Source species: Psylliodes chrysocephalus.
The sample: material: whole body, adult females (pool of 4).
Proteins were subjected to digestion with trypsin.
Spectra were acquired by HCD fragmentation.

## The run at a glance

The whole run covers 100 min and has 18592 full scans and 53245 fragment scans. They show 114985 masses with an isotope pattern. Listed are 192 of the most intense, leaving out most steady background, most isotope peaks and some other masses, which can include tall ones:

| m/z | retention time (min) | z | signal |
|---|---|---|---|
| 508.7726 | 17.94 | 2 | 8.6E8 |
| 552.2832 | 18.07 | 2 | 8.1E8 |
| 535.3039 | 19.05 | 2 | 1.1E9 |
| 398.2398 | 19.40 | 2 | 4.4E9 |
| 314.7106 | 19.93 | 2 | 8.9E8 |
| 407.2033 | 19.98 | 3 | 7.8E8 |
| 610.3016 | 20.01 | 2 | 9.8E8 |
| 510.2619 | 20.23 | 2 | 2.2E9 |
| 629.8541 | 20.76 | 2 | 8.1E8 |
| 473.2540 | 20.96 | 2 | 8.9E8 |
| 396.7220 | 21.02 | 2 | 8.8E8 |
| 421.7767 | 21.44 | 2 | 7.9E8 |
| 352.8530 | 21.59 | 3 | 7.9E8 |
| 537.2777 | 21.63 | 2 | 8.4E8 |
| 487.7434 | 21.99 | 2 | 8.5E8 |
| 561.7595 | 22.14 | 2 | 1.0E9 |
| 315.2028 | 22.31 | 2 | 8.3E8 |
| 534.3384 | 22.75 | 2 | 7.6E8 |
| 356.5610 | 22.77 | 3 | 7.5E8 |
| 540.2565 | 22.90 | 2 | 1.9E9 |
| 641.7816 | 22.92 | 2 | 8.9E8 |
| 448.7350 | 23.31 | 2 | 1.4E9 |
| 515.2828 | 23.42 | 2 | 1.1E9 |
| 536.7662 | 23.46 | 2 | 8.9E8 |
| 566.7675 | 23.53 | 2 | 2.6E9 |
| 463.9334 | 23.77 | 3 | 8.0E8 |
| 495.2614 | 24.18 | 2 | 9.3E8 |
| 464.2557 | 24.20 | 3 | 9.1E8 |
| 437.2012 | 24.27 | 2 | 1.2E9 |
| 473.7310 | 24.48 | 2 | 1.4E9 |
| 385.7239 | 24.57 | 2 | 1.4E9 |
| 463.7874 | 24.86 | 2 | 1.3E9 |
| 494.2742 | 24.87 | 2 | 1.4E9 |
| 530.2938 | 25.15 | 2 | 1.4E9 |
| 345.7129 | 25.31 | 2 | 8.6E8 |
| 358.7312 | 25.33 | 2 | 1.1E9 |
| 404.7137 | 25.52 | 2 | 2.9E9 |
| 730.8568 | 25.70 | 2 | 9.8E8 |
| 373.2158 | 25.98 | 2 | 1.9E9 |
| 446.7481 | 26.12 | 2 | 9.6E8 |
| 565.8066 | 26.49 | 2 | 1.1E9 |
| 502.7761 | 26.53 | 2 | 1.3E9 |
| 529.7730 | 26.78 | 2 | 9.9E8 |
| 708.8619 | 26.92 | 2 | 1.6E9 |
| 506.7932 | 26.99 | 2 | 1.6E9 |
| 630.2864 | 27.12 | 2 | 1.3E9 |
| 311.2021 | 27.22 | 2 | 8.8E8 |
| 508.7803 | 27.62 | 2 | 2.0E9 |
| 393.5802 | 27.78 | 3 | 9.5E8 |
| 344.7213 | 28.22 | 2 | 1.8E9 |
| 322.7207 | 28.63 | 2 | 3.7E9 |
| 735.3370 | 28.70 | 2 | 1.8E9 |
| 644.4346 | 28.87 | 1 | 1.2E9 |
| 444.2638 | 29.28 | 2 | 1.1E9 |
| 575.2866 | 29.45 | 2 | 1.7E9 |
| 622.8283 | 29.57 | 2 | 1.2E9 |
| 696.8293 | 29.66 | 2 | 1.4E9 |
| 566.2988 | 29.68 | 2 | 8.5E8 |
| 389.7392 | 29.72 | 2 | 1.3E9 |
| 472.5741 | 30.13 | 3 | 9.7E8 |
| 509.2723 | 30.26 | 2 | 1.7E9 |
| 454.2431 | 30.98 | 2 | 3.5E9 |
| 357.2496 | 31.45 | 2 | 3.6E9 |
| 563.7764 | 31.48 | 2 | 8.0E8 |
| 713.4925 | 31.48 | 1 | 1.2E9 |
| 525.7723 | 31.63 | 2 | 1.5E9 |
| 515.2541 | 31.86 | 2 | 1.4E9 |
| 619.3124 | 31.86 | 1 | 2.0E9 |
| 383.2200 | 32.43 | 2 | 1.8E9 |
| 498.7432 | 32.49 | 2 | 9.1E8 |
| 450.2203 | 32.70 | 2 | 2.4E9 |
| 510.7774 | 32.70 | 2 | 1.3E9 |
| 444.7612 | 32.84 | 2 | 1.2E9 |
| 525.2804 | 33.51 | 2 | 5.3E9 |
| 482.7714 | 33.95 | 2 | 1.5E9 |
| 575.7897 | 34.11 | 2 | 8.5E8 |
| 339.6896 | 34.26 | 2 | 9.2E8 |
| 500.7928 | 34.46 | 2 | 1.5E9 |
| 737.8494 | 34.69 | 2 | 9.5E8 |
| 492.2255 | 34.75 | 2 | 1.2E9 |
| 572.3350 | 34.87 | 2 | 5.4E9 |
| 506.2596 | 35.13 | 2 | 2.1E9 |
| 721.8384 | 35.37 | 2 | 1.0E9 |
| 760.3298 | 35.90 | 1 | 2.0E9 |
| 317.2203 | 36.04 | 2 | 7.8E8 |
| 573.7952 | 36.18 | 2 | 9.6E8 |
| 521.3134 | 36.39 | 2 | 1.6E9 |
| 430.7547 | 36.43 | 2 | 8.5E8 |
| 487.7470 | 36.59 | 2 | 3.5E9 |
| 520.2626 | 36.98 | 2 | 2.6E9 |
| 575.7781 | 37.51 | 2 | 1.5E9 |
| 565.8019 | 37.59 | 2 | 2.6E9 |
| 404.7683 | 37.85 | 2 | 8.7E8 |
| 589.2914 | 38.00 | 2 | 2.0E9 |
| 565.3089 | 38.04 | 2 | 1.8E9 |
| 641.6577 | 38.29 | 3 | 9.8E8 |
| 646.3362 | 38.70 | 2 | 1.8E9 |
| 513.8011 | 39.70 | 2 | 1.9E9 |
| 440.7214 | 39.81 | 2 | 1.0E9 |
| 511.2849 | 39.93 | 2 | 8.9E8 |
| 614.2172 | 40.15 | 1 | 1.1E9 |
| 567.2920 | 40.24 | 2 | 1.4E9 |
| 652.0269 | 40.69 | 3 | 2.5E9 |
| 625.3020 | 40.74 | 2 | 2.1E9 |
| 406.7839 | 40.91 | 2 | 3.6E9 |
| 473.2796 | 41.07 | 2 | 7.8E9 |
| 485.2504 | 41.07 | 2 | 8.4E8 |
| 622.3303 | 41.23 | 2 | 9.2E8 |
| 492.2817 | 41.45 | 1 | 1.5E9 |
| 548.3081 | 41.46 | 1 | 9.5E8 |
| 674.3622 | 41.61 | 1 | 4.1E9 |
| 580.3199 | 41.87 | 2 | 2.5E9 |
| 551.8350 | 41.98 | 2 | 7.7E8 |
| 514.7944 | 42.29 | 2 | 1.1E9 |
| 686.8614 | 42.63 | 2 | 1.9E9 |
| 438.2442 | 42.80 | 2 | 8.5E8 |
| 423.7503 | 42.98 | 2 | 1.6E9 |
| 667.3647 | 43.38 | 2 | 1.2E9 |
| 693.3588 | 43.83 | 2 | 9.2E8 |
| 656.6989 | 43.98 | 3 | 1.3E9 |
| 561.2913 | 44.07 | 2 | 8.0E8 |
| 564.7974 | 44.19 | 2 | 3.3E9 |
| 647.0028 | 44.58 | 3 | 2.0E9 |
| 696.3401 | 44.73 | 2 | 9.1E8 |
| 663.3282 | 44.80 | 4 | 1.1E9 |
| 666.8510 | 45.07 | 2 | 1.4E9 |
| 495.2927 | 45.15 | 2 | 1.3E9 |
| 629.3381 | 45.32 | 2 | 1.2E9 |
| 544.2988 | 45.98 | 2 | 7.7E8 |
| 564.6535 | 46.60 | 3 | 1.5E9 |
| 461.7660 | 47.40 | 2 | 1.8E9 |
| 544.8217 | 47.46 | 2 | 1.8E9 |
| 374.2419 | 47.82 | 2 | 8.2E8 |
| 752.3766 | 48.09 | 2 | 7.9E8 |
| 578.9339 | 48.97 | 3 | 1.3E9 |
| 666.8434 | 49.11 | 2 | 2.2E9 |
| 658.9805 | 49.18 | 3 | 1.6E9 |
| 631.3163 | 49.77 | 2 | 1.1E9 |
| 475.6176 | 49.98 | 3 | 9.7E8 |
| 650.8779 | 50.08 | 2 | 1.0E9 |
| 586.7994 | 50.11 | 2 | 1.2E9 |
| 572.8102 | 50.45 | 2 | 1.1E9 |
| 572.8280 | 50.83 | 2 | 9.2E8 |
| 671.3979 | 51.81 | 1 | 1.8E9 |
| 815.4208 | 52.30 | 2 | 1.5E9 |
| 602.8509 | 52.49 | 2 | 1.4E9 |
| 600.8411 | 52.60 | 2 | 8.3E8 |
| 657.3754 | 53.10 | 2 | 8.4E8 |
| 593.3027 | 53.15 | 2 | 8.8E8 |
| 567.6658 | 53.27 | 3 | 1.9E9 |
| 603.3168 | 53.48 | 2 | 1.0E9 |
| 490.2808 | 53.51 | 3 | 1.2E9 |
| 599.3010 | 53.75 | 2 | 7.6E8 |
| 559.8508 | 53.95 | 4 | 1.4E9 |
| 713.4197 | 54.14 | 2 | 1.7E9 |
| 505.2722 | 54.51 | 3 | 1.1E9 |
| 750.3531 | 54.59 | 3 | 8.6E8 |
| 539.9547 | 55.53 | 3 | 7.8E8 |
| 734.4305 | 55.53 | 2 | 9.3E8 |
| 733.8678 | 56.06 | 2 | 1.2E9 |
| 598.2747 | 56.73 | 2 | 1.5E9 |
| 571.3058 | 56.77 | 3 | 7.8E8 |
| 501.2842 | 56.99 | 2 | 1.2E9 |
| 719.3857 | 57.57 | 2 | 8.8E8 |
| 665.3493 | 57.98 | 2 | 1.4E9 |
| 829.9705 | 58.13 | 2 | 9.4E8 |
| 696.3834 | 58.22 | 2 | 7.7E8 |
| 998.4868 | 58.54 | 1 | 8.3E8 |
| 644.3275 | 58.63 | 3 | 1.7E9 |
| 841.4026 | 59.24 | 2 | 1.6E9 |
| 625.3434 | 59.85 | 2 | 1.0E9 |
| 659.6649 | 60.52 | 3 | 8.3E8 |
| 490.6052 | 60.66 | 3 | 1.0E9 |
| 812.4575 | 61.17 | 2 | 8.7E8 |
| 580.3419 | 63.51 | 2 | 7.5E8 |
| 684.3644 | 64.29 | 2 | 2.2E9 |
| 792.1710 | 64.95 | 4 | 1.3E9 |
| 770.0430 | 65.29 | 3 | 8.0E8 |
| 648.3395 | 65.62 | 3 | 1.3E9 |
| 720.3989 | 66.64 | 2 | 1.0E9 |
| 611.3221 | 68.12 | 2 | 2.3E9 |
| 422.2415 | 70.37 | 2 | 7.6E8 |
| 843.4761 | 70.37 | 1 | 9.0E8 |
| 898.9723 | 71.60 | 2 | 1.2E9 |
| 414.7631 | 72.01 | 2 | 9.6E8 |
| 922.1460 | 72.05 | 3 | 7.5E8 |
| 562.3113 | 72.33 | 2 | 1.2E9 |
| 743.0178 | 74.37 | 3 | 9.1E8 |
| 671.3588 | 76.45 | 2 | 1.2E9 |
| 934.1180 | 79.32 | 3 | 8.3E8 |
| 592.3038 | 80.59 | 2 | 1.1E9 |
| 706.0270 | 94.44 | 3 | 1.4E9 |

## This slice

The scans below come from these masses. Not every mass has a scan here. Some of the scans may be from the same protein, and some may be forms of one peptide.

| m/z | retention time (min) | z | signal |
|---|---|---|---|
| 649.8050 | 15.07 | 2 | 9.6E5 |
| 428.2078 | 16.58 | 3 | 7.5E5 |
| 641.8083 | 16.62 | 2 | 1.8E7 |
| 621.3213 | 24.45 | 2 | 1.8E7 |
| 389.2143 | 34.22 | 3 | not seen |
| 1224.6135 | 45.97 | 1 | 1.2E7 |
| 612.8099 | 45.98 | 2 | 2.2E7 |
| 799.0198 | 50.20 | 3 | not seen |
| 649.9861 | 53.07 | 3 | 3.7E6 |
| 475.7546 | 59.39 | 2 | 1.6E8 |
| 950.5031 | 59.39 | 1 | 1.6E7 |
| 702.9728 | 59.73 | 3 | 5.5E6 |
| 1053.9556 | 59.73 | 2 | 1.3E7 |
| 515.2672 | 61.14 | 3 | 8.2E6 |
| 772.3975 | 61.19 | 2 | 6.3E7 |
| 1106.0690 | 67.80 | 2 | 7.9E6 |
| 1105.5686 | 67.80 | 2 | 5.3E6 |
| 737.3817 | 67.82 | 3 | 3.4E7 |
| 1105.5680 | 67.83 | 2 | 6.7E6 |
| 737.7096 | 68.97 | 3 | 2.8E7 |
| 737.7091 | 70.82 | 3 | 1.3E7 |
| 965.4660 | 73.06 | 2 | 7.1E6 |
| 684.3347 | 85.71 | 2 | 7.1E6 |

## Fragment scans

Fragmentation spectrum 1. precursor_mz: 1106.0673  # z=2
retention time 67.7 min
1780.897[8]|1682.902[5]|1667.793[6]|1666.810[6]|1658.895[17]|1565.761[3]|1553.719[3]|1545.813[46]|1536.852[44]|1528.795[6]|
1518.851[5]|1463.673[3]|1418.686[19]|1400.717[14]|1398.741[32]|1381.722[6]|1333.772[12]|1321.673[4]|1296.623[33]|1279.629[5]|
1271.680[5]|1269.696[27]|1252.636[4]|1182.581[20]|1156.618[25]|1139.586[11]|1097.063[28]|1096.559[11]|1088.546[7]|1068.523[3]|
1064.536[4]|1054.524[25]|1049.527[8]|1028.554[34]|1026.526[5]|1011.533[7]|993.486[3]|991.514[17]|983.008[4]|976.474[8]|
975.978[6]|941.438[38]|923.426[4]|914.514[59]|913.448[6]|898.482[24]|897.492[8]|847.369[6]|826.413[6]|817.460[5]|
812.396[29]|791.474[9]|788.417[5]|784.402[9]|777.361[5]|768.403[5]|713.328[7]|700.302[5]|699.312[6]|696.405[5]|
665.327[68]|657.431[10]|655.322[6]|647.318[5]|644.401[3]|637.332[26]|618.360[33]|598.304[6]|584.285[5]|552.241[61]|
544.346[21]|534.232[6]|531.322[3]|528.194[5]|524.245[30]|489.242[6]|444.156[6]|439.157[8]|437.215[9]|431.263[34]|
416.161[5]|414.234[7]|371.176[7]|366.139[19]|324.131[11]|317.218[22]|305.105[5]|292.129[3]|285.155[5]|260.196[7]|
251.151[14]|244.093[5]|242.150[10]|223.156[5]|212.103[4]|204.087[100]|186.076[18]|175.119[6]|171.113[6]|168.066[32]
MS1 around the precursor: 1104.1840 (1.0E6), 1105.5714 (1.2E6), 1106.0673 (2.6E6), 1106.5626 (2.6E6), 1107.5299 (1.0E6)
Peak identities: 260.196 (y2) | 317.218 (y3) | 431.263 (y4) | 544.346 (y5) | 657.431 (y6) | 817.460 (y7) | 914.514 (y8) | 1028.554 (y9) | 1156.618 (y10) | 1269.696 (y11) | 1398.741 (y12) | 1545.813 (y13) | 1658.895 (y14) | 898.482 (y15 2+) | 991.514 (y17 2+) | 552.241 (b5) | 665.327 (b6) | 812.396 (b7) | 941.438 (b8) | 1054.524 (b9) | 1182.581 (b10) | 1296.623 (b11) | 1553.719 (b13) | 777.361 (b13 2+) | 975.978 (b17 2+) | 414.234 (y4-NH3) | 897.492 (y8-NH3) | 1011.533 (y9-NH3) | 1139.586 (y10-NH3) | 1381.722 (y12-NH3) | 1528.795 (y13-NH3) | 983.008 (y17-NH3 2+) | 534.232 (b5-H2O) | 647.318 (b6-H2O) | 923.426 (b8-H2O) | 524.245 (a5) | 637.332 (a6) | 784.402 (a7) | 913.448 (a8) | 1026.526 (a9) | 1096.559 (p-H2O 2+) | 1097.063 (p-NH3 2+) | 171.113 (int GL) | 212.103 (int NP) | 223.156 (int HL-CO) | 242.150 (int LQ) | 251.151 (int HL) | 285.155 (int LNG) | 324.131 (int GEH) | 371.176 (int PC[Carbamidomethyl]L) | 437.215 (int GEHL) | 439.157 (int DGEH) | 598.304 (int PC[Carbamidomethyl]LLN) | 655.322 (int PC[Carbamidomethyl]LLNG) | 976.474 (b17 2+ iso1)
Likeliest peptide: IDGEHLFELQNPC[Carbamidomethyl]LLNGLK isolated at M+1
Estimated confidence: 99%

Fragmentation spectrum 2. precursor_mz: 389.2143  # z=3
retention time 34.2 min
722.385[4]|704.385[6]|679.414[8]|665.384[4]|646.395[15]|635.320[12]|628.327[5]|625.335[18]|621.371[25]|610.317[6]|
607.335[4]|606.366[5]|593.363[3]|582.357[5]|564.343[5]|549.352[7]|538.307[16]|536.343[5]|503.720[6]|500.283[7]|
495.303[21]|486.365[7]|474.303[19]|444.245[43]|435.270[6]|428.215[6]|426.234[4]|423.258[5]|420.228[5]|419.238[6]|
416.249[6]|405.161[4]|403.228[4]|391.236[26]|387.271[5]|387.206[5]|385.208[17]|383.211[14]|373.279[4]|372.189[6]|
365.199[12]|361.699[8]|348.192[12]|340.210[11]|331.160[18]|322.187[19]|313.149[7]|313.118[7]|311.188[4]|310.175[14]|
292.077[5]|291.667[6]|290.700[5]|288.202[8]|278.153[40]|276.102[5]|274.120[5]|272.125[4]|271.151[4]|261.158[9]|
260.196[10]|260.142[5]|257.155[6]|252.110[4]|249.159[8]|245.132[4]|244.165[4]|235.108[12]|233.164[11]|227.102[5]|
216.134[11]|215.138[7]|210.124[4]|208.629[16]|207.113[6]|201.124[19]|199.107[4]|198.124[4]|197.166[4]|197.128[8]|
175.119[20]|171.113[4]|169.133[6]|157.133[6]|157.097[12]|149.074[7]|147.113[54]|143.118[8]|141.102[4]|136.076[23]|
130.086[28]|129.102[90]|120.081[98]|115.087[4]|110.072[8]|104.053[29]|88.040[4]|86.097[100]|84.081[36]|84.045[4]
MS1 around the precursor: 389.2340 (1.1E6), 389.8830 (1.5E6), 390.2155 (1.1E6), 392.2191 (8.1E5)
Peak identities: 147.113 (y1) | 278.153 (y2) | 391.236 (y3) | 538.307 (y4) | 625.335 (y5) | 722.385 (y6) | 361.699 (y6 2+) | 216.134 (b2) | 331.160 (b3) | 444.245 (b4) | 271.151 (b5 2+) | 628.327 (b6) | 129.102 (y1-H2O) | 130.086 (y1-NH3) | 260.142 (y2-H2O) | 704.385 (y6-H2O) | 198.124 (b2-H2O) | 199.107 (b2-NH3) | 313.149 (b3-H2O) | 426.234 (b4-H2O) | 610.317 (b6-H2O) | 416.249 (a4) | 383.211 (p-H2O 3+) | 207.113 (int SF-CO) | 233.164 (int FL-CO) | 235.108 (int SF) | 245.132 (int LM) | 261.158 (int FL) | 348.192 (int SFL) | 84.081 (imm. K-NH3) | 86.097 (imm. L/I) | 88.040 (imm. D) | 104.053 (imm. M) | 120.081 (imm. F)
Likeliest peptide: SKDLPSFLMK
Estimated confidence: 99%

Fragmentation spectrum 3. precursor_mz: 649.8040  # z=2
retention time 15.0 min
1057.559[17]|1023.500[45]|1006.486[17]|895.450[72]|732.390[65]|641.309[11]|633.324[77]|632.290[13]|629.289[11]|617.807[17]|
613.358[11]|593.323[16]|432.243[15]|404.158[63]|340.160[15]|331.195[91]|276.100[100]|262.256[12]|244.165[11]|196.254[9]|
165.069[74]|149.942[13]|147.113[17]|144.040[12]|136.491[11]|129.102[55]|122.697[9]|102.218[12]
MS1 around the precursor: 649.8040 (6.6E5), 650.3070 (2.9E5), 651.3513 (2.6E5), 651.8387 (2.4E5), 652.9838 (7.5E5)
Peak identities: 147.113 (y1) | 331.195 (y3) | 432.243 (y4) | 633.324 (y6) | 732.390 (y7) | 895.450 (y8) | 1023.500 (y9) | 276.100 (b2) | 404.158 (b3) | 129.102 (y1-H2O) | 1006.486 (y9-NH3) | 340.160 (b3-CH4SO) | 617.807 (p-CH4SO 2+)
Likeliest peptide: M[Oxidation]QQYVSNTPSK
Estimated confidence: 99%

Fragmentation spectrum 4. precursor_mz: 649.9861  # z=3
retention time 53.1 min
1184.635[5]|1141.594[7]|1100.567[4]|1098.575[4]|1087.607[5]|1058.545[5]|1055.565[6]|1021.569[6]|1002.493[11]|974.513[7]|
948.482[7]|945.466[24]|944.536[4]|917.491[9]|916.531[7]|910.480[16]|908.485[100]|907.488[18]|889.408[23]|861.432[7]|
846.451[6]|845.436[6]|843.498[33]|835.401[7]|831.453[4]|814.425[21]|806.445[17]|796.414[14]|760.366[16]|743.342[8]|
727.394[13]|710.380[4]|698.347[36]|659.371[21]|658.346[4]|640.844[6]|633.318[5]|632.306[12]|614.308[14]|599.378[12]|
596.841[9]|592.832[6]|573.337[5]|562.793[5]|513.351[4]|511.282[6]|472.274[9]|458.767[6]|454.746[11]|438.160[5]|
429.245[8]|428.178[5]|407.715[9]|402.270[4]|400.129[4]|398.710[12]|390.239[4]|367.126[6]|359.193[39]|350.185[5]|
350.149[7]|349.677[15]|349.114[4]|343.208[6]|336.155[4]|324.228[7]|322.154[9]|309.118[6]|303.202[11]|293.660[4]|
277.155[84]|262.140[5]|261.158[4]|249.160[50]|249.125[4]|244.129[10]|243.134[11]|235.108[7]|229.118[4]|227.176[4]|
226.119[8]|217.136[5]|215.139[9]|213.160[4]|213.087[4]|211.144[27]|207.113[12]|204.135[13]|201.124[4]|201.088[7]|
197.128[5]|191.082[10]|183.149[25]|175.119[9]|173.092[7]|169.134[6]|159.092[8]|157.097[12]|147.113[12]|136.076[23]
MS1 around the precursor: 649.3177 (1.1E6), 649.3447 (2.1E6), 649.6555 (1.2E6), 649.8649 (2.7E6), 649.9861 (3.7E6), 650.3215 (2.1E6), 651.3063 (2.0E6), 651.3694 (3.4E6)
Peak identities: 147.113 (y1) | 262.140 (y2) | 359.193 (y3) | 472.274 (y4) | 632.306 (y5) | 760.366 (y6) | 889.408 (y7) | 1002.493 (y8) | 614.308 (b5) | 727.394 (b6) | 814.425 (b7) | 407.715 (b7 2+) | 945.466 (b8) | 1058.545 (b9) | 244.129 (y2-H2O) | 743.342 (y6-NH3) | 796.414 (b7-H2O) | 398.710 (b7-H2O 2+) | 324.228 (int PII)
Likeliest peptide: C[Carbamidomethyl]SRPIISMLEQC[Carbamidomethyl]LPDK isolated at M+1
Estimated confidence: 99%

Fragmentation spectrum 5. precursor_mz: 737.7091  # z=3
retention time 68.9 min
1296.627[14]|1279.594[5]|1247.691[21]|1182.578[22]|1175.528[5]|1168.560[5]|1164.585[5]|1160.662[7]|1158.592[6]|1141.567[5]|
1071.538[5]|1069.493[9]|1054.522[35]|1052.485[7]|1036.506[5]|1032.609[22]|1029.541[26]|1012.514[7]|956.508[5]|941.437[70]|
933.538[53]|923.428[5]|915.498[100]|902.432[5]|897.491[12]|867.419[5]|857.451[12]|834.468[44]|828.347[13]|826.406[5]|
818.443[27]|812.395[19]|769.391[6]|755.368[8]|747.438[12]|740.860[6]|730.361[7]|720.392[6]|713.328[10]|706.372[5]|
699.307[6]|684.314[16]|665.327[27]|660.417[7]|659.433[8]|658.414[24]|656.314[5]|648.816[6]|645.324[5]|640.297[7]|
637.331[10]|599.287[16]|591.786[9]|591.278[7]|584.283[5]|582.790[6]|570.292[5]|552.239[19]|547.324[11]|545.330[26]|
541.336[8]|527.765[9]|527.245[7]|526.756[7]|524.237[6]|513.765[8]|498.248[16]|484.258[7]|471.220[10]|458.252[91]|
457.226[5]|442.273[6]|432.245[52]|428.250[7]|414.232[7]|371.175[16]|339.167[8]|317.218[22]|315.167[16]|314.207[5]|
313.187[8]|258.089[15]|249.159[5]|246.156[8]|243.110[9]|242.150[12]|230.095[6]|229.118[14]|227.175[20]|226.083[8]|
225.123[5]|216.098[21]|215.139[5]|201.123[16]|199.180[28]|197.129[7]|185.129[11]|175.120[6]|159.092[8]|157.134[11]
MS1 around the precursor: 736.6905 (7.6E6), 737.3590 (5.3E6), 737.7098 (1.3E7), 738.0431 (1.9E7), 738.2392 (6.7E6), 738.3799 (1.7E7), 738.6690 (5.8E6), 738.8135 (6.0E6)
Peak identities: 317.218 (y3) | 432.245 (y4) | 545.330 (y5) | 658.414 (y6) | 818.443 (y7) | 915.498 (y8) | 458.252 (y8 2+) | 1029.541 (y9) | 229.118 (b2) | 552.239 (b5) | 665.327 (b6) | 812.395 (b7) | 941.437 (b8) | 471.220 (b8 2+) | 1054.522 (b9) | 527.765 (b9 2+) | 1182.578 (b10) | 1296.627 (b11) | 648.816 (b11 2+) | 414.232 (y4-H2O) | 1012.514 (y9-NH3) | 923.428 (b8-H2O) | 1036.506 (b9-H2O) | 582.790 (b10-H2O 2+) | 1279.594 (b11-NH3) | 640.297 (b11-NH3 2+) | 201.123 (a2) | 637.331 (a6) | 199.180 (int LL-CO) | 227.175 (int LL) | 230.095 (int PC[Carbamidomethyl]-CO) | 242.150 (int LQ) | 243.110 (int QN) | 258.089 (int PC[Carbamidomethyl]) | 371.175 (int PC[Carbamidomethyl]L) | 484.258 (int PC[Carbamidomethyl]LL) | 599.287 (int PC[Carbamidomethyl]LLN[Deamidated])
Likeliest peptide: IDGEHLFELQNPC[Carbamidomethyl]LLN[Deamidated]GLK
Estimated confidence: 99%

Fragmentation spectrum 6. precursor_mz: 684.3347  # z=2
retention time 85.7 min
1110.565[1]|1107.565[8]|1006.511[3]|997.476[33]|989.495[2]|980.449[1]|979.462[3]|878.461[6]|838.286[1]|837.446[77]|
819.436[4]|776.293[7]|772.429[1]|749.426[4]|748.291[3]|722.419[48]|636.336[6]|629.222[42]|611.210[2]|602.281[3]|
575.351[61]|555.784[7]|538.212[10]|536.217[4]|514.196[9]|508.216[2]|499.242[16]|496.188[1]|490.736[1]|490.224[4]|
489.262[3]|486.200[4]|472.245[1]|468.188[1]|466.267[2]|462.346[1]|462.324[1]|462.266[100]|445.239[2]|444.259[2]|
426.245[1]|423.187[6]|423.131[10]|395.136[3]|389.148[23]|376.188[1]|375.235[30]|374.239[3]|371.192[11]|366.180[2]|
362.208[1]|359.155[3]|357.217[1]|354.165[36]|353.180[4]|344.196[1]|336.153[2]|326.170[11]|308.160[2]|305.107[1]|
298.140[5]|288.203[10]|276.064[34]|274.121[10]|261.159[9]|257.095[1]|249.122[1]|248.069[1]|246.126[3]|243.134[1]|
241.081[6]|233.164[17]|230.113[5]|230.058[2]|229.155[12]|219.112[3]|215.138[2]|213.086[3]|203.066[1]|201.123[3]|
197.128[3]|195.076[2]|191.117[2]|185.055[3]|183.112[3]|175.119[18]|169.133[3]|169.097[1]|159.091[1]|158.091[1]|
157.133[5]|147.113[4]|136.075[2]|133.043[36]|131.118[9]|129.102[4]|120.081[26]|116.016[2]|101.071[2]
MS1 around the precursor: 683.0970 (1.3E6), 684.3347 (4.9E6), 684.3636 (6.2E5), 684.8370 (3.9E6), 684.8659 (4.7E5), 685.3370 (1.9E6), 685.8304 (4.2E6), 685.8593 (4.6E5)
Peak identities: 175.119 (y1) | 288.203 (y2) | 375.235 (y3) | 462.266 (y4) | 575.351 (y5) | 722.419 (y6) | 837.446 (y7) | 997.476 (y8) | 499.242 (y8 2+) | 1110.565 (y9) | 555.784 (y9 2+) | 371.192 (b3) | 158.091 (y1-NH3) | 444.259 (y4-H2O) | 445.239 (y4-NH3) | 819.436 (y7-H2O) | 979.462 (y8-H2O) | 980.449 (y8-NH3) | 241.081 (b2-NH3) | 353.180 (b3-H2O) | 354.165 (b3-NH3) | 514.196 (b4-NH3) | 629.222 (b5-NH3) | 776.293 (b6-NH3) | 101.071 (a1) | 230.113 (a2) | 183.112 (int LS-H2O) | 201.123 (int LS) | 215.138 (int EL-CO) | 243.134 (int EL) | 246.126 (int LC[Carbamidomethyl]-CO) | 248.069 (int C[Carbamidomethyl]D-CO) | 274.121 (int LC[Carbamidomethyl]) | 276.064 (int C[Carbamidomethyl]D) | 376.188 (int DFL) | 389.148 (int LC[Carbamidomethyl]D) | 423.131 (int C[Carbamidomethyl]DF) | 536.217 (int LC[Carbamidomethyl]DF) | 120.081 (imm. F) | 133.043 (imm. C(cam))
Likeliest peptide: QELC[Carbamidomethyl]DFLSSLR
Estimated confidence: 99%
Probably co-isolated: FLTQEIFDNLK (2+), giving 147.113 (y1) | 261.159 (b2) | 362.208 (b3) | 374.239 (y3) | 636.336 (y5) | 878.461 (y7) | 1107.565 (y9)

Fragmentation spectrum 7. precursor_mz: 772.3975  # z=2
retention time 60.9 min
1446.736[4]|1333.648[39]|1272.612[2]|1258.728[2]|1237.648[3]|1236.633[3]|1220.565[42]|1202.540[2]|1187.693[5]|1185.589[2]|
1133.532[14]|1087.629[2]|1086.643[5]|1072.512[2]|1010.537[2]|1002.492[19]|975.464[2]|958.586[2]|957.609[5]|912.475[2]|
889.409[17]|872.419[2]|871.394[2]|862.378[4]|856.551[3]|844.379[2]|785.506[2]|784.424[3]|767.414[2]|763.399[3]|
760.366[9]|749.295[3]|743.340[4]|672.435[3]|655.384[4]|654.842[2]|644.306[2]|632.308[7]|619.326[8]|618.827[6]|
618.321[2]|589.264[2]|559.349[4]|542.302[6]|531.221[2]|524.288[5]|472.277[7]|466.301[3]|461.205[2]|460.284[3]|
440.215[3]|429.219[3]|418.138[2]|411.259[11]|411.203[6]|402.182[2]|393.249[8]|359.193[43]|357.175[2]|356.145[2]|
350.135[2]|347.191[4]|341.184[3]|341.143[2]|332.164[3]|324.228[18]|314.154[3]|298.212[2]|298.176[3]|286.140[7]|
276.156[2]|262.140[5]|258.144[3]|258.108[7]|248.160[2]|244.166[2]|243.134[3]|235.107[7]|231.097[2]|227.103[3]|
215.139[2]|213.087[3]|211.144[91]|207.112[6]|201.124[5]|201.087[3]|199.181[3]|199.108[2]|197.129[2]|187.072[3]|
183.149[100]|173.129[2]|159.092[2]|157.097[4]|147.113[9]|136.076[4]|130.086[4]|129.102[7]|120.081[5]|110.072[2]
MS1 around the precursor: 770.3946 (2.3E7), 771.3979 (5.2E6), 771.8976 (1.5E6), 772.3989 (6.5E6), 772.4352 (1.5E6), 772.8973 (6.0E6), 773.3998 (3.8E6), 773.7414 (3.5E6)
Peak identities: 147.113 (y1) | 262.140 (y2) | 359.193 (y3) | 472.277 (y4) | 632.308 (y5) | 760.366 (y6) | 889.409 (y7) | 1002.492 (y8) | 1133.532 (y9) | 1220.565 (y10) | 1333.648 (y11) | 1446.736 (y12) | 211.144 (b2) | 324.228 (b3) | 411.259 (b4) | 542.302 (b5) | 655.384 (b6) | 784.424 (b7) | 1072.512 (b9) | 129.102 (y1-H2O) | 130.086 (y1-NH3) | 341.184 (y3-H2O) | 743.340 (y6-NH3) | 871.394 (y7-H2O) | 393.249 (b4-H2O) | 524.288 (b5-H2O) | 183.149 (a2) | 173.129 (int IS-CO) | 201.124 (int IS) | 213.087 (int PD) | 215.139 (int LE-CO) | 243.134 (int LE) | 258.108 (int EQ) | 314.154 (int ISM-H2O) | 332.164 (int ISM) | 402.182 (int QC[Carbamidomethyl]L) | 418.138 (int EQC[Carbamidomethyl]) | 461.205 (int SMLE) | 531.221 (int LEQC[Carbamidomethyl])
Likeliest peptide: PIISMLEQC[Carbamidomethyl]LPDK
Estimated confidence: 99%

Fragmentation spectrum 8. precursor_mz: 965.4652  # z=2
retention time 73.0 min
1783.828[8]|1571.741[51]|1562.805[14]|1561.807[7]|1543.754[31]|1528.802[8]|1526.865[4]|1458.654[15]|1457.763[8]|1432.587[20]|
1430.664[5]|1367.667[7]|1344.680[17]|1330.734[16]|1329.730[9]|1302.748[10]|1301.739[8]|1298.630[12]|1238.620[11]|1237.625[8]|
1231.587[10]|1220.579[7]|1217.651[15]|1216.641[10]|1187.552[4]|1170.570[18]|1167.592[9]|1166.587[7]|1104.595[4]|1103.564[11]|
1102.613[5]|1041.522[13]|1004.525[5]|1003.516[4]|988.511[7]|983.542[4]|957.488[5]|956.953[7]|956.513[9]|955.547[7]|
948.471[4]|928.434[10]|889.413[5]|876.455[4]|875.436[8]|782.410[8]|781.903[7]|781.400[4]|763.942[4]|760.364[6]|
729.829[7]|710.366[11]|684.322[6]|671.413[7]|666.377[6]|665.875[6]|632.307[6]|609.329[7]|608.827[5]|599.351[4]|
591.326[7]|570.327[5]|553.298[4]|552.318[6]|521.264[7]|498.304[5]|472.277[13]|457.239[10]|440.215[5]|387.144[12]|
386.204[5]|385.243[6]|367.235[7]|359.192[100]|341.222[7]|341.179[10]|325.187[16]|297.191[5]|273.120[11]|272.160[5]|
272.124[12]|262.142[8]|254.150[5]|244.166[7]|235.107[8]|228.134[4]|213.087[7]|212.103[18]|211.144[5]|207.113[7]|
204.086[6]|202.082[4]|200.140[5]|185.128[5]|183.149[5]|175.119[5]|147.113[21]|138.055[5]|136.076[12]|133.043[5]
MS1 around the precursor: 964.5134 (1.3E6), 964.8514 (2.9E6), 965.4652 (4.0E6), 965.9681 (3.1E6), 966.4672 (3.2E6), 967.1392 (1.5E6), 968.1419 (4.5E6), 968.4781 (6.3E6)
Against scan 7, this peptide measures about 386.14 Da heavier. Recurring here: that scan's y1, y2, y3, y4, y5, y6 and y7. Moved by the same mass: scan 7's b3 to 710.366 (b6 here), b5 to 928.434 (b8 here), b6 to 1041.522 (b9 here), b7 to 1170.570 (b10 here), b9 to 1458.654 (b12 here).
Peak identities: 147.113 (y1) | 262.142 (y2) | 359.192 (y3) | 472.277 (y4) | 632.307 (y5) | 760.364 (y6) | 889.413 (y7) | 387.144 (b3) | 710.366 (b6) | 928.434 (b8) | 1041.522 (b9) | 521.264 (b9 2+) | 1170.570 (b10) | 1298.630 (b11) | 1458.654 (b12) | 729.829 (b12 2+) | 1571.741 (b13) | 1783.828 (b15) | 341.179 (y3-H2O) | 1430.664 (a12) | 956.953 (p-NH3 2+) | 133.043 (imm. C(cam))
Likeliest peptide: C[Pyro-carbamidomethyl]SRPIISMLEQC[Carbamidomethyl]LPDK
Estimated confidence: 70%
Competing matches: anything else - 30%

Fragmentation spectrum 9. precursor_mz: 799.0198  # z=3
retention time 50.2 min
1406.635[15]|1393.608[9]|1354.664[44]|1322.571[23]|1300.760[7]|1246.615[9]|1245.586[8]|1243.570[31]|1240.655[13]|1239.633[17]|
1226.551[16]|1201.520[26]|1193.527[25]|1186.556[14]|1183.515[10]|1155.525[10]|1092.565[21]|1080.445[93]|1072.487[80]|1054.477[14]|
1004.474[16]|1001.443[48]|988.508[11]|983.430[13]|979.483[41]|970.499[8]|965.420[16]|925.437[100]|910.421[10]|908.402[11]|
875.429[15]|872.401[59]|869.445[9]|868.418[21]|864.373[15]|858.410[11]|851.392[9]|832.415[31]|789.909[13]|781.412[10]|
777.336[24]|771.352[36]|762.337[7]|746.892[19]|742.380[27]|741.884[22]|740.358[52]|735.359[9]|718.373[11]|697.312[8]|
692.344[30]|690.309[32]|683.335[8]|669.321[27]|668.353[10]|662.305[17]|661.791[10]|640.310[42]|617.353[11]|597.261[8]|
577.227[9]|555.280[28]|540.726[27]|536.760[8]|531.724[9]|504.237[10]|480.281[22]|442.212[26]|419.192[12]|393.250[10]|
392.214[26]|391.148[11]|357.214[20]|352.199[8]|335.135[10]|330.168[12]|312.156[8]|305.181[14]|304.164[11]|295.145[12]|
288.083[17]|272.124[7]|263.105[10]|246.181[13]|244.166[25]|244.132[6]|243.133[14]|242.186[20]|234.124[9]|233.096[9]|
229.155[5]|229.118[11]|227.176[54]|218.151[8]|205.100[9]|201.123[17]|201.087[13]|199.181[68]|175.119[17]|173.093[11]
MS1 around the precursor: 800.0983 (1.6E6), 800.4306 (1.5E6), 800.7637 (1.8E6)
Peak identities: 246.181 (y2) | 393.250 (y3) | 480.281 (y4) | 640.310 (y5) | 771.352 (y6) | 872.401 (y7) | 1001.443 (y8) | 1072.487 (y9) | 1201.520 (y10) | 577.227 (b4) | 690.309 (b5) | 777.336 (b6) | 864.373 (b7) | 965.420 (b8) | 1080.445 (b9) | 540.726 (b9 2+) | 1193.527 (b10) | 597.261 (b10 2+) | 1322.571 (b11) | 661.791 (b11 2+) | 1393.608 (b12) | 697.312 (b12 2+) | 229.155 (y2-NH3) | 983.430 (y8-H2O) | 1054.477 (y9-H2O) | 1183.515 (y10-H2O) | 531.724 (b9-H2O 2+) | 312.156 (int TDL-H2O) | 330.168 (int TDL) | 391.148 (int SSTD)
Likeliest peptide: MREC[Carbamidomethyl]ISSTDLEAETMC[Carbamidomethyl]SFVK isolated at M+1
Estimated confidence: 99%

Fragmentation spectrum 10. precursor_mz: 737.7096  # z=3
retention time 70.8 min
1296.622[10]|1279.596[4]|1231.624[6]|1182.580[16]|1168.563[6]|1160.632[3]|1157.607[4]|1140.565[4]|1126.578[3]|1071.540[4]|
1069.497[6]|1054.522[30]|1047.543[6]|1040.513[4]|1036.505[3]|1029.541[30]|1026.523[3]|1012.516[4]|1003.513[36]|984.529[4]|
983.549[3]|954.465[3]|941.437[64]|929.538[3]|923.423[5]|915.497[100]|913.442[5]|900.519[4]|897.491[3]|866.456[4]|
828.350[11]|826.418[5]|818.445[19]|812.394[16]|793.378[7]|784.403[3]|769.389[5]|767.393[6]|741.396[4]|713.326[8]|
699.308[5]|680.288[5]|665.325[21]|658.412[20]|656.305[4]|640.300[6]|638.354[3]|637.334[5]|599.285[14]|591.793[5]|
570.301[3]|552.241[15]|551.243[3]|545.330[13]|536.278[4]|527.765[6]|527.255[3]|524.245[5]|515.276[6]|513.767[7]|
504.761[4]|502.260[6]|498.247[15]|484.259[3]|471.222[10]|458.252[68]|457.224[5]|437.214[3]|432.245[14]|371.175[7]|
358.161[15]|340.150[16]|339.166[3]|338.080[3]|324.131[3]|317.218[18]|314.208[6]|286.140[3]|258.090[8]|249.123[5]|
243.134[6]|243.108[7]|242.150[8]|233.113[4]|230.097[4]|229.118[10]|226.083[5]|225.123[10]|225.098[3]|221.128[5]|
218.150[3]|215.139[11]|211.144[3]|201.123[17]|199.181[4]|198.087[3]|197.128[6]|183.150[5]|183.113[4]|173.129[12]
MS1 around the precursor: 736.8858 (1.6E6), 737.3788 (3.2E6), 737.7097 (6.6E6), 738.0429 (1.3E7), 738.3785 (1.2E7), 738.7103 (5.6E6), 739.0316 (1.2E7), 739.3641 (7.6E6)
The same precursor as scan 5, but 2 min later. Shared peaks include that scan's y3, y4, y5, y6, y7, y8, y8 2+ and y9.
Peak identities: 317.218 (y3) | 432.245 (y4) | 545.330 (y5) | 658.412 (y6) | 818.445 (y7) | 915.497 (y8) | 458.252 (y8 2+) | 1029.541 (y9) | 515.276 (y9 2+) | 1157.607 (y10) | 229.118 (b2) | 286.140 (b3) | 552.241 (b5) | 665.325 (b6) | 812.394 (b7) | 941.437 (b8) | 471.222 (b8 2+) | 1054.522 (b9) | 527.765 (b9 2+) | 1182.580 (b10) | 591.793 (b10 2+) | 1296.622 (b11) | 1012.516 (y9-NH3) | 1140.565 (y10-NH3) | 1040.513 (y18-H2O 2+) | 923.423 (b8-H2O) | 1036.505 (b9-H2O) | 1279.596 (b11-NH3) | 640.300 (b11-NH3 2+) | 201.123 (a2) | 524.245 (a5) | 637.334 (a6) | 784.403 (a7) | 913.442 (a8) | 1026.523 (a9) | 215.139 (int EL-CO) | 225.123 (int EL-H2O) | 230.097 (int PC[Carbamidomethyl]-CO) | 242.150 (int LQ) | 243.108 (int QN) | 243.134 (int EL) | 258.090 (int PC[Carbamidomethyl]) | 324.131 (int GEH) | 371.175 (int PC[Carbamidomethyl]L) | 437.214 (int GEHL) | 484.259 (int PC[Carbamidomethyl]LL) | 599.285 (int PC[Carbamidomethyl]LLN[Deamidated]) | 656.305 (int PC[Carbamidomethyl]LLN[Deamidated]G)
Likeliest peptide: IDGEHLFELQNPC[Carbamidomethyl]LLN[Deamidated]GLK
Estimated confidence: 99%

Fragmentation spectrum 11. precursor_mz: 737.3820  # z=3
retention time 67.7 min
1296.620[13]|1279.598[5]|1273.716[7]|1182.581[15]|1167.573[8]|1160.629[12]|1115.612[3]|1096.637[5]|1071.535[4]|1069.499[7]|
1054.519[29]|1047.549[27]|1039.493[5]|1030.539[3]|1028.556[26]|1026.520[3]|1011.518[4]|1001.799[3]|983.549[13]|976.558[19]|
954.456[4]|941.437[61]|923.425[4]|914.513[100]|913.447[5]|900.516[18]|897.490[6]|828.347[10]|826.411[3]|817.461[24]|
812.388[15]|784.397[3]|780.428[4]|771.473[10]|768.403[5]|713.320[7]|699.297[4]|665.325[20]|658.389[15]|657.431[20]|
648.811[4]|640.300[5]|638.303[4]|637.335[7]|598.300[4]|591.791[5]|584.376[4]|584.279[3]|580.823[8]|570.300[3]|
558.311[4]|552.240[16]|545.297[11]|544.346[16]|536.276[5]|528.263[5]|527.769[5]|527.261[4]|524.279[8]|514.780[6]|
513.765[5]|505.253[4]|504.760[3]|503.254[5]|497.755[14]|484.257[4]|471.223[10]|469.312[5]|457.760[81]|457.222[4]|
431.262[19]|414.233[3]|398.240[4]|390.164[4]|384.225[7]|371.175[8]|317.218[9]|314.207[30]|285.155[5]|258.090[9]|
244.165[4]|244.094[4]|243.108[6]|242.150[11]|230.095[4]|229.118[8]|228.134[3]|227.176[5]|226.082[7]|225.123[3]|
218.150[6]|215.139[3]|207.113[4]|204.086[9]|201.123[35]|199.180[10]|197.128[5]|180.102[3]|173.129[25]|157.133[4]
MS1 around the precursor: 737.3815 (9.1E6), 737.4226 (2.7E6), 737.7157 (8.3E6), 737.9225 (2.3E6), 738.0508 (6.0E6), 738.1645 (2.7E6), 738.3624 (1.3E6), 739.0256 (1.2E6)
Compared with scan 5, the neutral mass is about 0.98 Da lighter. The peaks in common include that scan's b8, b8 2+, b9, b9 2+, b10, b11, b11 2+ and y3. Shifted by that mass: scan 5's y4 to 431.262, y5 to 544.346, y6 to 657.431, y7 to 817.461, y8 to 914.513.
Peak identities: 317.218 (y3) | 431.262 (y4) | 544.346 (y5) | 657.431 (y6) | 817.461 (y7) | 914.513 (y8) | 457.760 (y8 2+) | 1028.556 (y9) | 514.780 (y9 2+) | 229.118 (b2) | 552.240 (b5) | 665.325 (b6) | 812.388 (b7) | 941.437 (b8) | 471.223 (b8 2+) | 1054.519 (b9) | 527.769 (b9 2+) | 1182.581 (b10) | 591.791 (b10 2+) | 1296.620 (b11) | 648.811 (b11 2+) | 414.233 (y4-NH3) | 897.490 (y8-NH3) | 570.300 (y10-NH3 2+) | 923.425 (b8-H2O) | 1279.598 (b11-NH3) | 640.300 (b11-NH3 2+) | 201.123 (a2) | 637.335 (a6) | 784.397 (a7) | 913.447 (a8) | 1026.520 (a9) | 199.180 (int LL-CO) | 227.176 (int LL) | 228.134 (int LN) | 230.095 (int PC[Carbamidomethyl]-CO) | 242.150 (int LQ) | 243.108 (int QN) | 258.090 (int PC[Carbamidomethyl]) | 285.155 (int LNG) | 371.175 (int PC[Carbamidomethyl]L) | 398.240 (int LLNG) | 484.257 (int PC[Carbamidomethyl]LL) | 527.261 (int EHLF) | 598.300 (int PC[Carbamidomethyl]LLN)
Likeliest peptide: IDGEHLFELQNPC[Carbamidomethyl]LLNGLK
Estimated confidence: 99%

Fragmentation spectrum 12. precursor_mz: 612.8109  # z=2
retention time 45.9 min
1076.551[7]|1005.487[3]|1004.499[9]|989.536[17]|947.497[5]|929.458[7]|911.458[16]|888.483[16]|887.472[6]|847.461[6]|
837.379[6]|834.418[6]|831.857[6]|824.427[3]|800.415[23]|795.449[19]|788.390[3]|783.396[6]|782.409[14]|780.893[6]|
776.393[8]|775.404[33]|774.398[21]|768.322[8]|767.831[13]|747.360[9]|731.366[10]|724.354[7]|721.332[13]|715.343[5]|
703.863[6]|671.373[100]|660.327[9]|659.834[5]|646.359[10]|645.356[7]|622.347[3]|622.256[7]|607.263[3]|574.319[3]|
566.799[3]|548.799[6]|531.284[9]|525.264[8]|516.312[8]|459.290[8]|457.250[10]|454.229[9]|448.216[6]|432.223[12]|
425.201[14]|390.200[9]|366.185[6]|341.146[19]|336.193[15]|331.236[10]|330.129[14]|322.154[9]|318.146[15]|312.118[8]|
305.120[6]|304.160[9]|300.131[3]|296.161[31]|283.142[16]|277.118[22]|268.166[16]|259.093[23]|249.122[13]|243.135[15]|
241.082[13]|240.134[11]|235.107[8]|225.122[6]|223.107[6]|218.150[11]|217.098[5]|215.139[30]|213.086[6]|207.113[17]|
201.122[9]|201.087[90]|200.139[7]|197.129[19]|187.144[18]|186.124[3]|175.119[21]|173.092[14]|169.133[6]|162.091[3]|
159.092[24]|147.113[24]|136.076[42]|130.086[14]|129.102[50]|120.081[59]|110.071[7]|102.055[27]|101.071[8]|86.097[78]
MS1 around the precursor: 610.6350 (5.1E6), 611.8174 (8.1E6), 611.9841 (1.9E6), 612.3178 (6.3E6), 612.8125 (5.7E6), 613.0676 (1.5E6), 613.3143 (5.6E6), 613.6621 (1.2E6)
Peak identities: 147.113 (y1) | 218.150 (y2) | 331.236 (y3) | 459.290 (y4) | 574.319 (y5) | 671.373 (y6) | 336.193 (y6 2+) | 800.415 (y7) | 929.458 (y8) | 225.122 (b2) | 296.161 (b3) | 425.201 (b4) | 129.102 (y1-H2O) | 130.086 (y1-NH3) | 200.139 (y2-H2O) | 201.122 (y2-NH3) | 782.409 (y7-H2O) | 783.396 (y7-NH3) | 911.458 (y8-H2O) | 207.113 (b2-H2O) | 197.129 (a2) | 268.166 (a3) | 312.118 (int AEE-H2O) | 330.129 (int AEE) | 341.146 (int PDQ) | 454.229 (int PDQL) | 525.264 (int PDQLA) | 86.097 (imm. L/I) | 101.071 (imm. Q) | 102.055 (imm. E)
Likeliest peptide: [Gln->pyro-Glu]-QLAEEPDQLAK
Estimated confidence: 99%

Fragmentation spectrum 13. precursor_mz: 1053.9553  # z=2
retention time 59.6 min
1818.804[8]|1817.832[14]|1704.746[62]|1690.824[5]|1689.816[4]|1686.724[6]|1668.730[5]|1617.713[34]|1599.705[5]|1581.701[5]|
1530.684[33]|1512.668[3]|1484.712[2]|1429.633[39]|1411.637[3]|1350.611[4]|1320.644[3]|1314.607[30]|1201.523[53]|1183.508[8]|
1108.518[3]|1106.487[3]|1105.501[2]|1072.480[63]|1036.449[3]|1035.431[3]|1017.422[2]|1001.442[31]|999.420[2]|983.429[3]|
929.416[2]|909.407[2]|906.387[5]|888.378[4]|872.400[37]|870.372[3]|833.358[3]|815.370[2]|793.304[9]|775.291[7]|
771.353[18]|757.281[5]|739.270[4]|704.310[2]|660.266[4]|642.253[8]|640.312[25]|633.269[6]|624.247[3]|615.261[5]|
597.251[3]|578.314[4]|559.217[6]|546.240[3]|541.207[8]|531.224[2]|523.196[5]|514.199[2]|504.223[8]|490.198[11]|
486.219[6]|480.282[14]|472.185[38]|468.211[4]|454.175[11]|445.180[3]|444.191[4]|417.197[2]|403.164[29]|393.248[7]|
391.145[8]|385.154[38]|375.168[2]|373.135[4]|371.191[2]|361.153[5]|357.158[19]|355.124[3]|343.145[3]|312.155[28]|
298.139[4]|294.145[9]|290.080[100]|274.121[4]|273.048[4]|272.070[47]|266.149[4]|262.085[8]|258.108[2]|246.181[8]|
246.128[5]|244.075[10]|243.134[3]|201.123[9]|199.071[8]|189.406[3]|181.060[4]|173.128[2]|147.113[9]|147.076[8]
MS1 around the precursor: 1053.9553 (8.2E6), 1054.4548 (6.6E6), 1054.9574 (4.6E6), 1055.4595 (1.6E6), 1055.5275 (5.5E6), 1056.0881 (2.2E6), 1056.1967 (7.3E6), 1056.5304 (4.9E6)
Peak identities: 147.113 (y1) | 246.181 (y2) | 393.248 (y3) | 480.282 (y4) | 640.312 (y5) | 771.353 (y6) | 872.400 (y7) | 1001.442 (y8) | 1072.480 (y9) | 1201.523 (y10) | 1314.607 (y11) | 1429.633 (y12) | 1530.684 (y13) | 1617.713 (y14) | 1704.746 (y15) | 1817.832 (y16) | 290.080 (b2) | 403.164 (b3) | 490.198 (b4) | 793.304 (b7) | 906.387 (b8) | 1035.431 (b9) | 983.429 (y8-H2O) | 1183.508 (y10-H2O) | 1512.668 (y13-H2O) | 1599.705 (y14-H2O) | 1686.724 (y15-H2O) | 272.070 (b2-H2O) | 385.154 (b3-H2O) | 472.185 (b4-H2O) | 559.217 (b5-H2O) | 660.266 (b6-H2O) | 775.291 (b7-H2O) | 888.378 (b8-H2O) | 1017.422 (b9-H2O) | 262.085 (a2) | 375.168 (a3) | 173.128 (int IS-CO) | 201.123 (int IS) | 243.134 (int LE) | 246.128 (int C[Carbamidomethyl]I-CO) | 274.121 (int C[Carbamidomethyl]I) | 343.145 (int C[Carbamidomethyl]IS-H2O) | 361.153 (int C[Carbamidomethyl]IS) | 391.145 (int SSTD) | 417.197 (int STDL)
Likeliest peptide: EC[Carbamidomethyl]ISSTDLEAETMC[Carbamidomethyl]SFVK
Estimated confidence: 99%

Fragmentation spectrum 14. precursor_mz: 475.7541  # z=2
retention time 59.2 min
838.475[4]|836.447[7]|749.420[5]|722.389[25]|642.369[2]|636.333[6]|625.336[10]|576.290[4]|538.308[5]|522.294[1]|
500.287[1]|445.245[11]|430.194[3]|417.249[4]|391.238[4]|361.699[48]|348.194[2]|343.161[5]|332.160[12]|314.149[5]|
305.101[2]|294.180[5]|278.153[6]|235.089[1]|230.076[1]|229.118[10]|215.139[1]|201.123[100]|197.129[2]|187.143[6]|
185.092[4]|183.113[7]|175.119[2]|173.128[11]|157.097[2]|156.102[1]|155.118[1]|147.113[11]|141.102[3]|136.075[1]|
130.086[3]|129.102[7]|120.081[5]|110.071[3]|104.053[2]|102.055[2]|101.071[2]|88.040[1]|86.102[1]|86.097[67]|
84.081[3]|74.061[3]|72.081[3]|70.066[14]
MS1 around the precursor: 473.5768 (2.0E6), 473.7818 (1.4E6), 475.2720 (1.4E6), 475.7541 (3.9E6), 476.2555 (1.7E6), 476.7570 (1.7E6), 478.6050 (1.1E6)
Against scan 2, the neutral mass is about 215.13 Da lighter. The peaks in common include scan 2's y1, y2, y3, y4, y5, y6 and y6 2+. Shifted by that mass: that scan's b4 to 229.118 (b2 here).
Peak identities: 147.113 (y1) | 278.153 (y2) | 391.238 (y3) | 538.308 (y4) | 625.336 (y5) | 722.389 (y6) | 361.699 (y6 2+) | 229.118 (b2) | 129.102 (y1-H2O) | 130.086 (y1-NH3) | 88.040 (a1) | 201.123 (a2) | 157.097 (int PS-CO) | 185.092 (int PS) | 314.149 (int PSF-H2O) | 332.160 (int PSF) | 348.194 (int SFL) | 445.245 (int LPSF) | 70.066 (imm. P) | 84.081 (imm. K-NH3) | 86.097 (imm. L/I) | 104.053 (imm. M) | 120.081 (imm. F)
Likeliest peptide: DLPSFLMK
Estimated confidence: 99%
Probably co-isolated: LSINDIFK (2+), giving 294.180 (y2) | 522.294 (y4) | 636.333 (y5) | 749.420 (y6) | 836.447 (y7)

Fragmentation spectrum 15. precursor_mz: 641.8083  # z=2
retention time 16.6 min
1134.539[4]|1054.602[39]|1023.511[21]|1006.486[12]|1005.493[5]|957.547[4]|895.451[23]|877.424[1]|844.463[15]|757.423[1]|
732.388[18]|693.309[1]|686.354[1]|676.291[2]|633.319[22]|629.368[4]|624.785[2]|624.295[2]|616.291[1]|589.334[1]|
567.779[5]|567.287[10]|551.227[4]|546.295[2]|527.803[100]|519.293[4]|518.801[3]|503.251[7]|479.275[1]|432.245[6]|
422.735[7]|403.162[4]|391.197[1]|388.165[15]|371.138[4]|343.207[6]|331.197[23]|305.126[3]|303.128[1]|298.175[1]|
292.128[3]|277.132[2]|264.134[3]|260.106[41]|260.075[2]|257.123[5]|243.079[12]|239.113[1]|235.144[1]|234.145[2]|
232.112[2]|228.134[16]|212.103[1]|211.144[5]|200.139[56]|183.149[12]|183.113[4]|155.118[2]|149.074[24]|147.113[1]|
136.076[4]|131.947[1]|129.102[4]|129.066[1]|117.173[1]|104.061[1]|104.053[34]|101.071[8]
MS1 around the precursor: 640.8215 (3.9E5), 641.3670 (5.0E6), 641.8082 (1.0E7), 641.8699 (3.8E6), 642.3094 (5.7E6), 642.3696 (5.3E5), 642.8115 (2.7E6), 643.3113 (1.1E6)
Compared with scan 3, this peptide measures about 15.99 Da lighter. Recurring here: scan 3's y1, y3, y4, y6, y7, y8 and y9. Moved by the same mass: scan 3's b2 to 260.106, b3 to 388.165.
Peak identities: 147.113 (y1) | 234.145 (y2) | 331.197 (y3) | 432.245 (y4) | 633.319 (y6) | 732.388 (y7) | 895.451 (y8) | 1023.511 (y9) | 260.106 (b2) | 388.165 (b3) | 551.227 (b4) | 129.102 (y1-H2O) | 616.291 (y6-NH3) | 1005.493 (y9-H2O) | 1006.486 (y9-NH3) | 503.251 (y9-H2O 2+) | 1134.539 (y10-NH3) | 567.287 (y10-H2O 2+) | 567.779 (y10-NH3 2+) | 243.079 (b2-NH3) | 371.138 (b3-NH3) | 232.112 (a2) | 257.123 (int QQ) | 264.134 (int QY-CO) | 292.128 (int QY) | 303.128 (int SNT) | 391.197 (int QYV) | 101.071 (imm. Q) | 104.053 (imm. M) | 136.076 (imm. Y)
Likeliest peptide: MQQYVSNTPSK
Estimated confidence: 99%

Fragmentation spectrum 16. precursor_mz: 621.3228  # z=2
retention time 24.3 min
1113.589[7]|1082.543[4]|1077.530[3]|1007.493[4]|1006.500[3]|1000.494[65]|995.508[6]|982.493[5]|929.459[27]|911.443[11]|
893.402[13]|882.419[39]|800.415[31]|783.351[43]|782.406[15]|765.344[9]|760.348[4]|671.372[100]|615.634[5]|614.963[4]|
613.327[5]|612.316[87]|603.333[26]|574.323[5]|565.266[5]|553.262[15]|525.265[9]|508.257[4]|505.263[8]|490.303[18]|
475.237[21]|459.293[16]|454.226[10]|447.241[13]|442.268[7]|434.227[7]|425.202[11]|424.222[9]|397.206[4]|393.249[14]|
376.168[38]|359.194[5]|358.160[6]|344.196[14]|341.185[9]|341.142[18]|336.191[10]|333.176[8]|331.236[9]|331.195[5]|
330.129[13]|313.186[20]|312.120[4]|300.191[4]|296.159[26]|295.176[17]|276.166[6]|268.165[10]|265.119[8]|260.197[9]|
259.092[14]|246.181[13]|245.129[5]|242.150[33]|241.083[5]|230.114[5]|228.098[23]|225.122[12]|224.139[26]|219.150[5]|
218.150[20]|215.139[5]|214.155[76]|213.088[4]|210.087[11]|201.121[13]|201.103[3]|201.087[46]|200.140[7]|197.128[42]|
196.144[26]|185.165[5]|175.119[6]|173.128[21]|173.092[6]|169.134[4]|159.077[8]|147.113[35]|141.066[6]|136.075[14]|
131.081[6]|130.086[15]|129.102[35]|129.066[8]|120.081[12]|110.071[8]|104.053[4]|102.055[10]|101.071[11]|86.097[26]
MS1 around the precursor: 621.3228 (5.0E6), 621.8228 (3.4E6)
Relative to scan 12, the neutral mass is about 17.02 Da heavier. The peaks in common include that scan's y2, y3, y4, y5, y6, y6 2+, y7 and y8. Moved by the same mass: scan 12's b2 to 242.150, b3 to 313.186.
Peak identities: 147.113 (y1) | 218.150 (y2) | 331.236 (y3) | 459.293 (y4) | 574.323 (y5) | 671.372 (y6) | 336.191 (y6 2+) | 800.415 (y7) | 929.459 (y8) | 1000.494 (y9) | 242.150 (b2) | 313.186 (b3) | 783.351 (b7) | 129.102 (y1-H2O) | 130.086 (y1-NH3) | 200.140 (y2-H2O) | 201.121 (y2-NH3) | 442.268 (y4-NH3) | 782.406 (y7-H2O) | 911.443 (y8-H2O) | 982.493 (y9-H2O) | 224.139 (b2-H2O) | 225.122 (b2-NH3) | 295.176 (b3-H2O) | 296.159 (b3-NH3) | 424.222 (b4-H2O) | 425.202 (b4-NH3) | 553.262 (b5-H2O) | 765.344 (b7-H2O) | 893.402 (b8-H2O) | 1077.530 (b10-H2O) | 101.071 (a1) | 214.155 (a2) | 612.316 (p-H2O 2+) | 173.092 (int AE-CO) | 201.087 (int AE) | 213.088 (int PD) | 241.083 (int EE-H2O) | 259.092 (int EE) | 312.120 (int AEE-H2O) | 330.129 (int AEE) | 454.226 (int PDQL) | 525.265 (int PDQLA) | 86.097 (imm. L/I) | 102.055 (imm. E)
Likeliest peptide: QLAEEPDQLAK
Estimated confidence: 99%

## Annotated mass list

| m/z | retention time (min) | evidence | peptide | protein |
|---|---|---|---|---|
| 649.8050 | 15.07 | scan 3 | M[Oxidation]QQYVSNTPSK | Uncharacterized protein (A0A9P0G473) |
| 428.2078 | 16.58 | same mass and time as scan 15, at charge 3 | MQQYVSNTPSK | Uncharacterized protein (A0A9P0G473) |
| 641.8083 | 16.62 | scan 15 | MQQYVSNTPSK | Uncharacterized protein (A0A9P0G473) |
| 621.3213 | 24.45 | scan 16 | QLAEEPDQLAK | Uncharacterized protein (A0A9P0G473) |
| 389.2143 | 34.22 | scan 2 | SKDLPSFLMK | Uncharacterized protein (A0A9P0G473) |
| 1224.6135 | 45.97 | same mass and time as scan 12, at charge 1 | [Gln->pyro-Glu]-QLAEEPDQLAK | Uncharacterized protein (A0A9P0G473) |
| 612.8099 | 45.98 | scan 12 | [Gln->pyro-Glu]-QLAEEPDQLAK | Uncharacterized protein (A0A9P0G473) |
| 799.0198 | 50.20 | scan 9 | MREC[Carbamidomethyl]ISSTDLEAETMC[Carbamidomethyl]SFVK isolated at M+1 | Uncharacterized protein (A0A9P0G473) |
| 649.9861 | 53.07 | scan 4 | C[Carbamidomethyl]SRPIISMLEQC[Carbamidomethyl]LPDK isolated at M+1 | Uncharacterized protein (A0A9P0G473) |
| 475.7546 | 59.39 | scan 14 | DLPSFLMK | Uncharacterized protein (A0A9P0G473) |
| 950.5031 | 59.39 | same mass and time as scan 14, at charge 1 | DLPSFLMK | Uncharacterized protein (A0A9P0G473) |
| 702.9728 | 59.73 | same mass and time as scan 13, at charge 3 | EC[Carbamidomethyl]ISSTDLEAETMC[Carbamidomethyl]SFVK | Uncharacterized protein (A0A9P0G473) |
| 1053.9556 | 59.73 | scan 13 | EC[Carbamidomethyl]ISSTDLEAETMC[Carbamidomethyl]SFVK | Uncharacterized protein (A0A9P0G473) |
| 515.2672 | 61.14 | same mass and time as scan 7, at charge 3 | PIISMLEQC[Carbamidomethyl]LPDK | Uncharacterized protein (A0A9P0G473) |
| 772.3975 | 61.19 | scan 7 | PIISMLEQC[Carbamidomethyl]LPDK | Uncharacterized protein (A0A9P0G473) |
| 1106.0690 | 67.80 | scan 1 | IDGEHLFELQNPC[Carbamidomethyl]LLNGLK isolated at M+1 | Uncharacterized protein (A0A9P0G473) |
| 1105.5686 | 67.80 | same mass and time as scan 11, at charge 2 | IDGEHLFELQNPC[Carbamidomethyl]LLNGLK | Uncharacterized protein (A0A9P0G473) |
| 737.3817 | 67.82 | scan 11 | IDGEHLFELQNPC[Carbamidomethyl]LLNGLK | Uncharacterized protein (A0A9P0G473) |
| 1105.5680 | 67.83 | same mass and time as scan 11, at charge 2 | IDGEHLFELQNPC[Carbamidomethyl]LLNGLK | Uncharacterized protein (A0A9P0G473) |
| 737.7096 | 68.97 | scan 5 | IDGEHLFELQNPC[Carbamidomethyl]LLN[Deamidated]GLK | Uncharacterized protein (A0A9P0G473) |
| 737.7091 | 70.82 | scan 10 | IDGEHLFELQNPC[Carbamidomethyl]LLN[Deamidated]GLK | Uncharacterized protein (A0A9P0G473) |
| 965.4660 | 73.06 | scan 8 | C[Pyro-carbamidomethyl]SRPIISMLEQC[Carbamidomethyl]LPDK (uncertain) | Uncharacterized protein (A0A9P0G473), if the peptide is right |
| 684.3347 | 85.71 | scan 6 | QELC[Carbamidomethyl]DFLSSLR | Uncharacterized protein (A0A9P0G473) |

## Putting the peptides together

- Scans 1, 2, 3, 4, 5, 6, 7, 9, 10, 11, 12, 13, 14, 15 and 16: 10 peptides of Uncharacterized protein (PSYICH_LOCUS2959, A0A9P0G473). These scans cover residues 39-49, 72-91, 97-122, 134-152 and 163-184 of its 228 residues. Scan 8 may belong here too.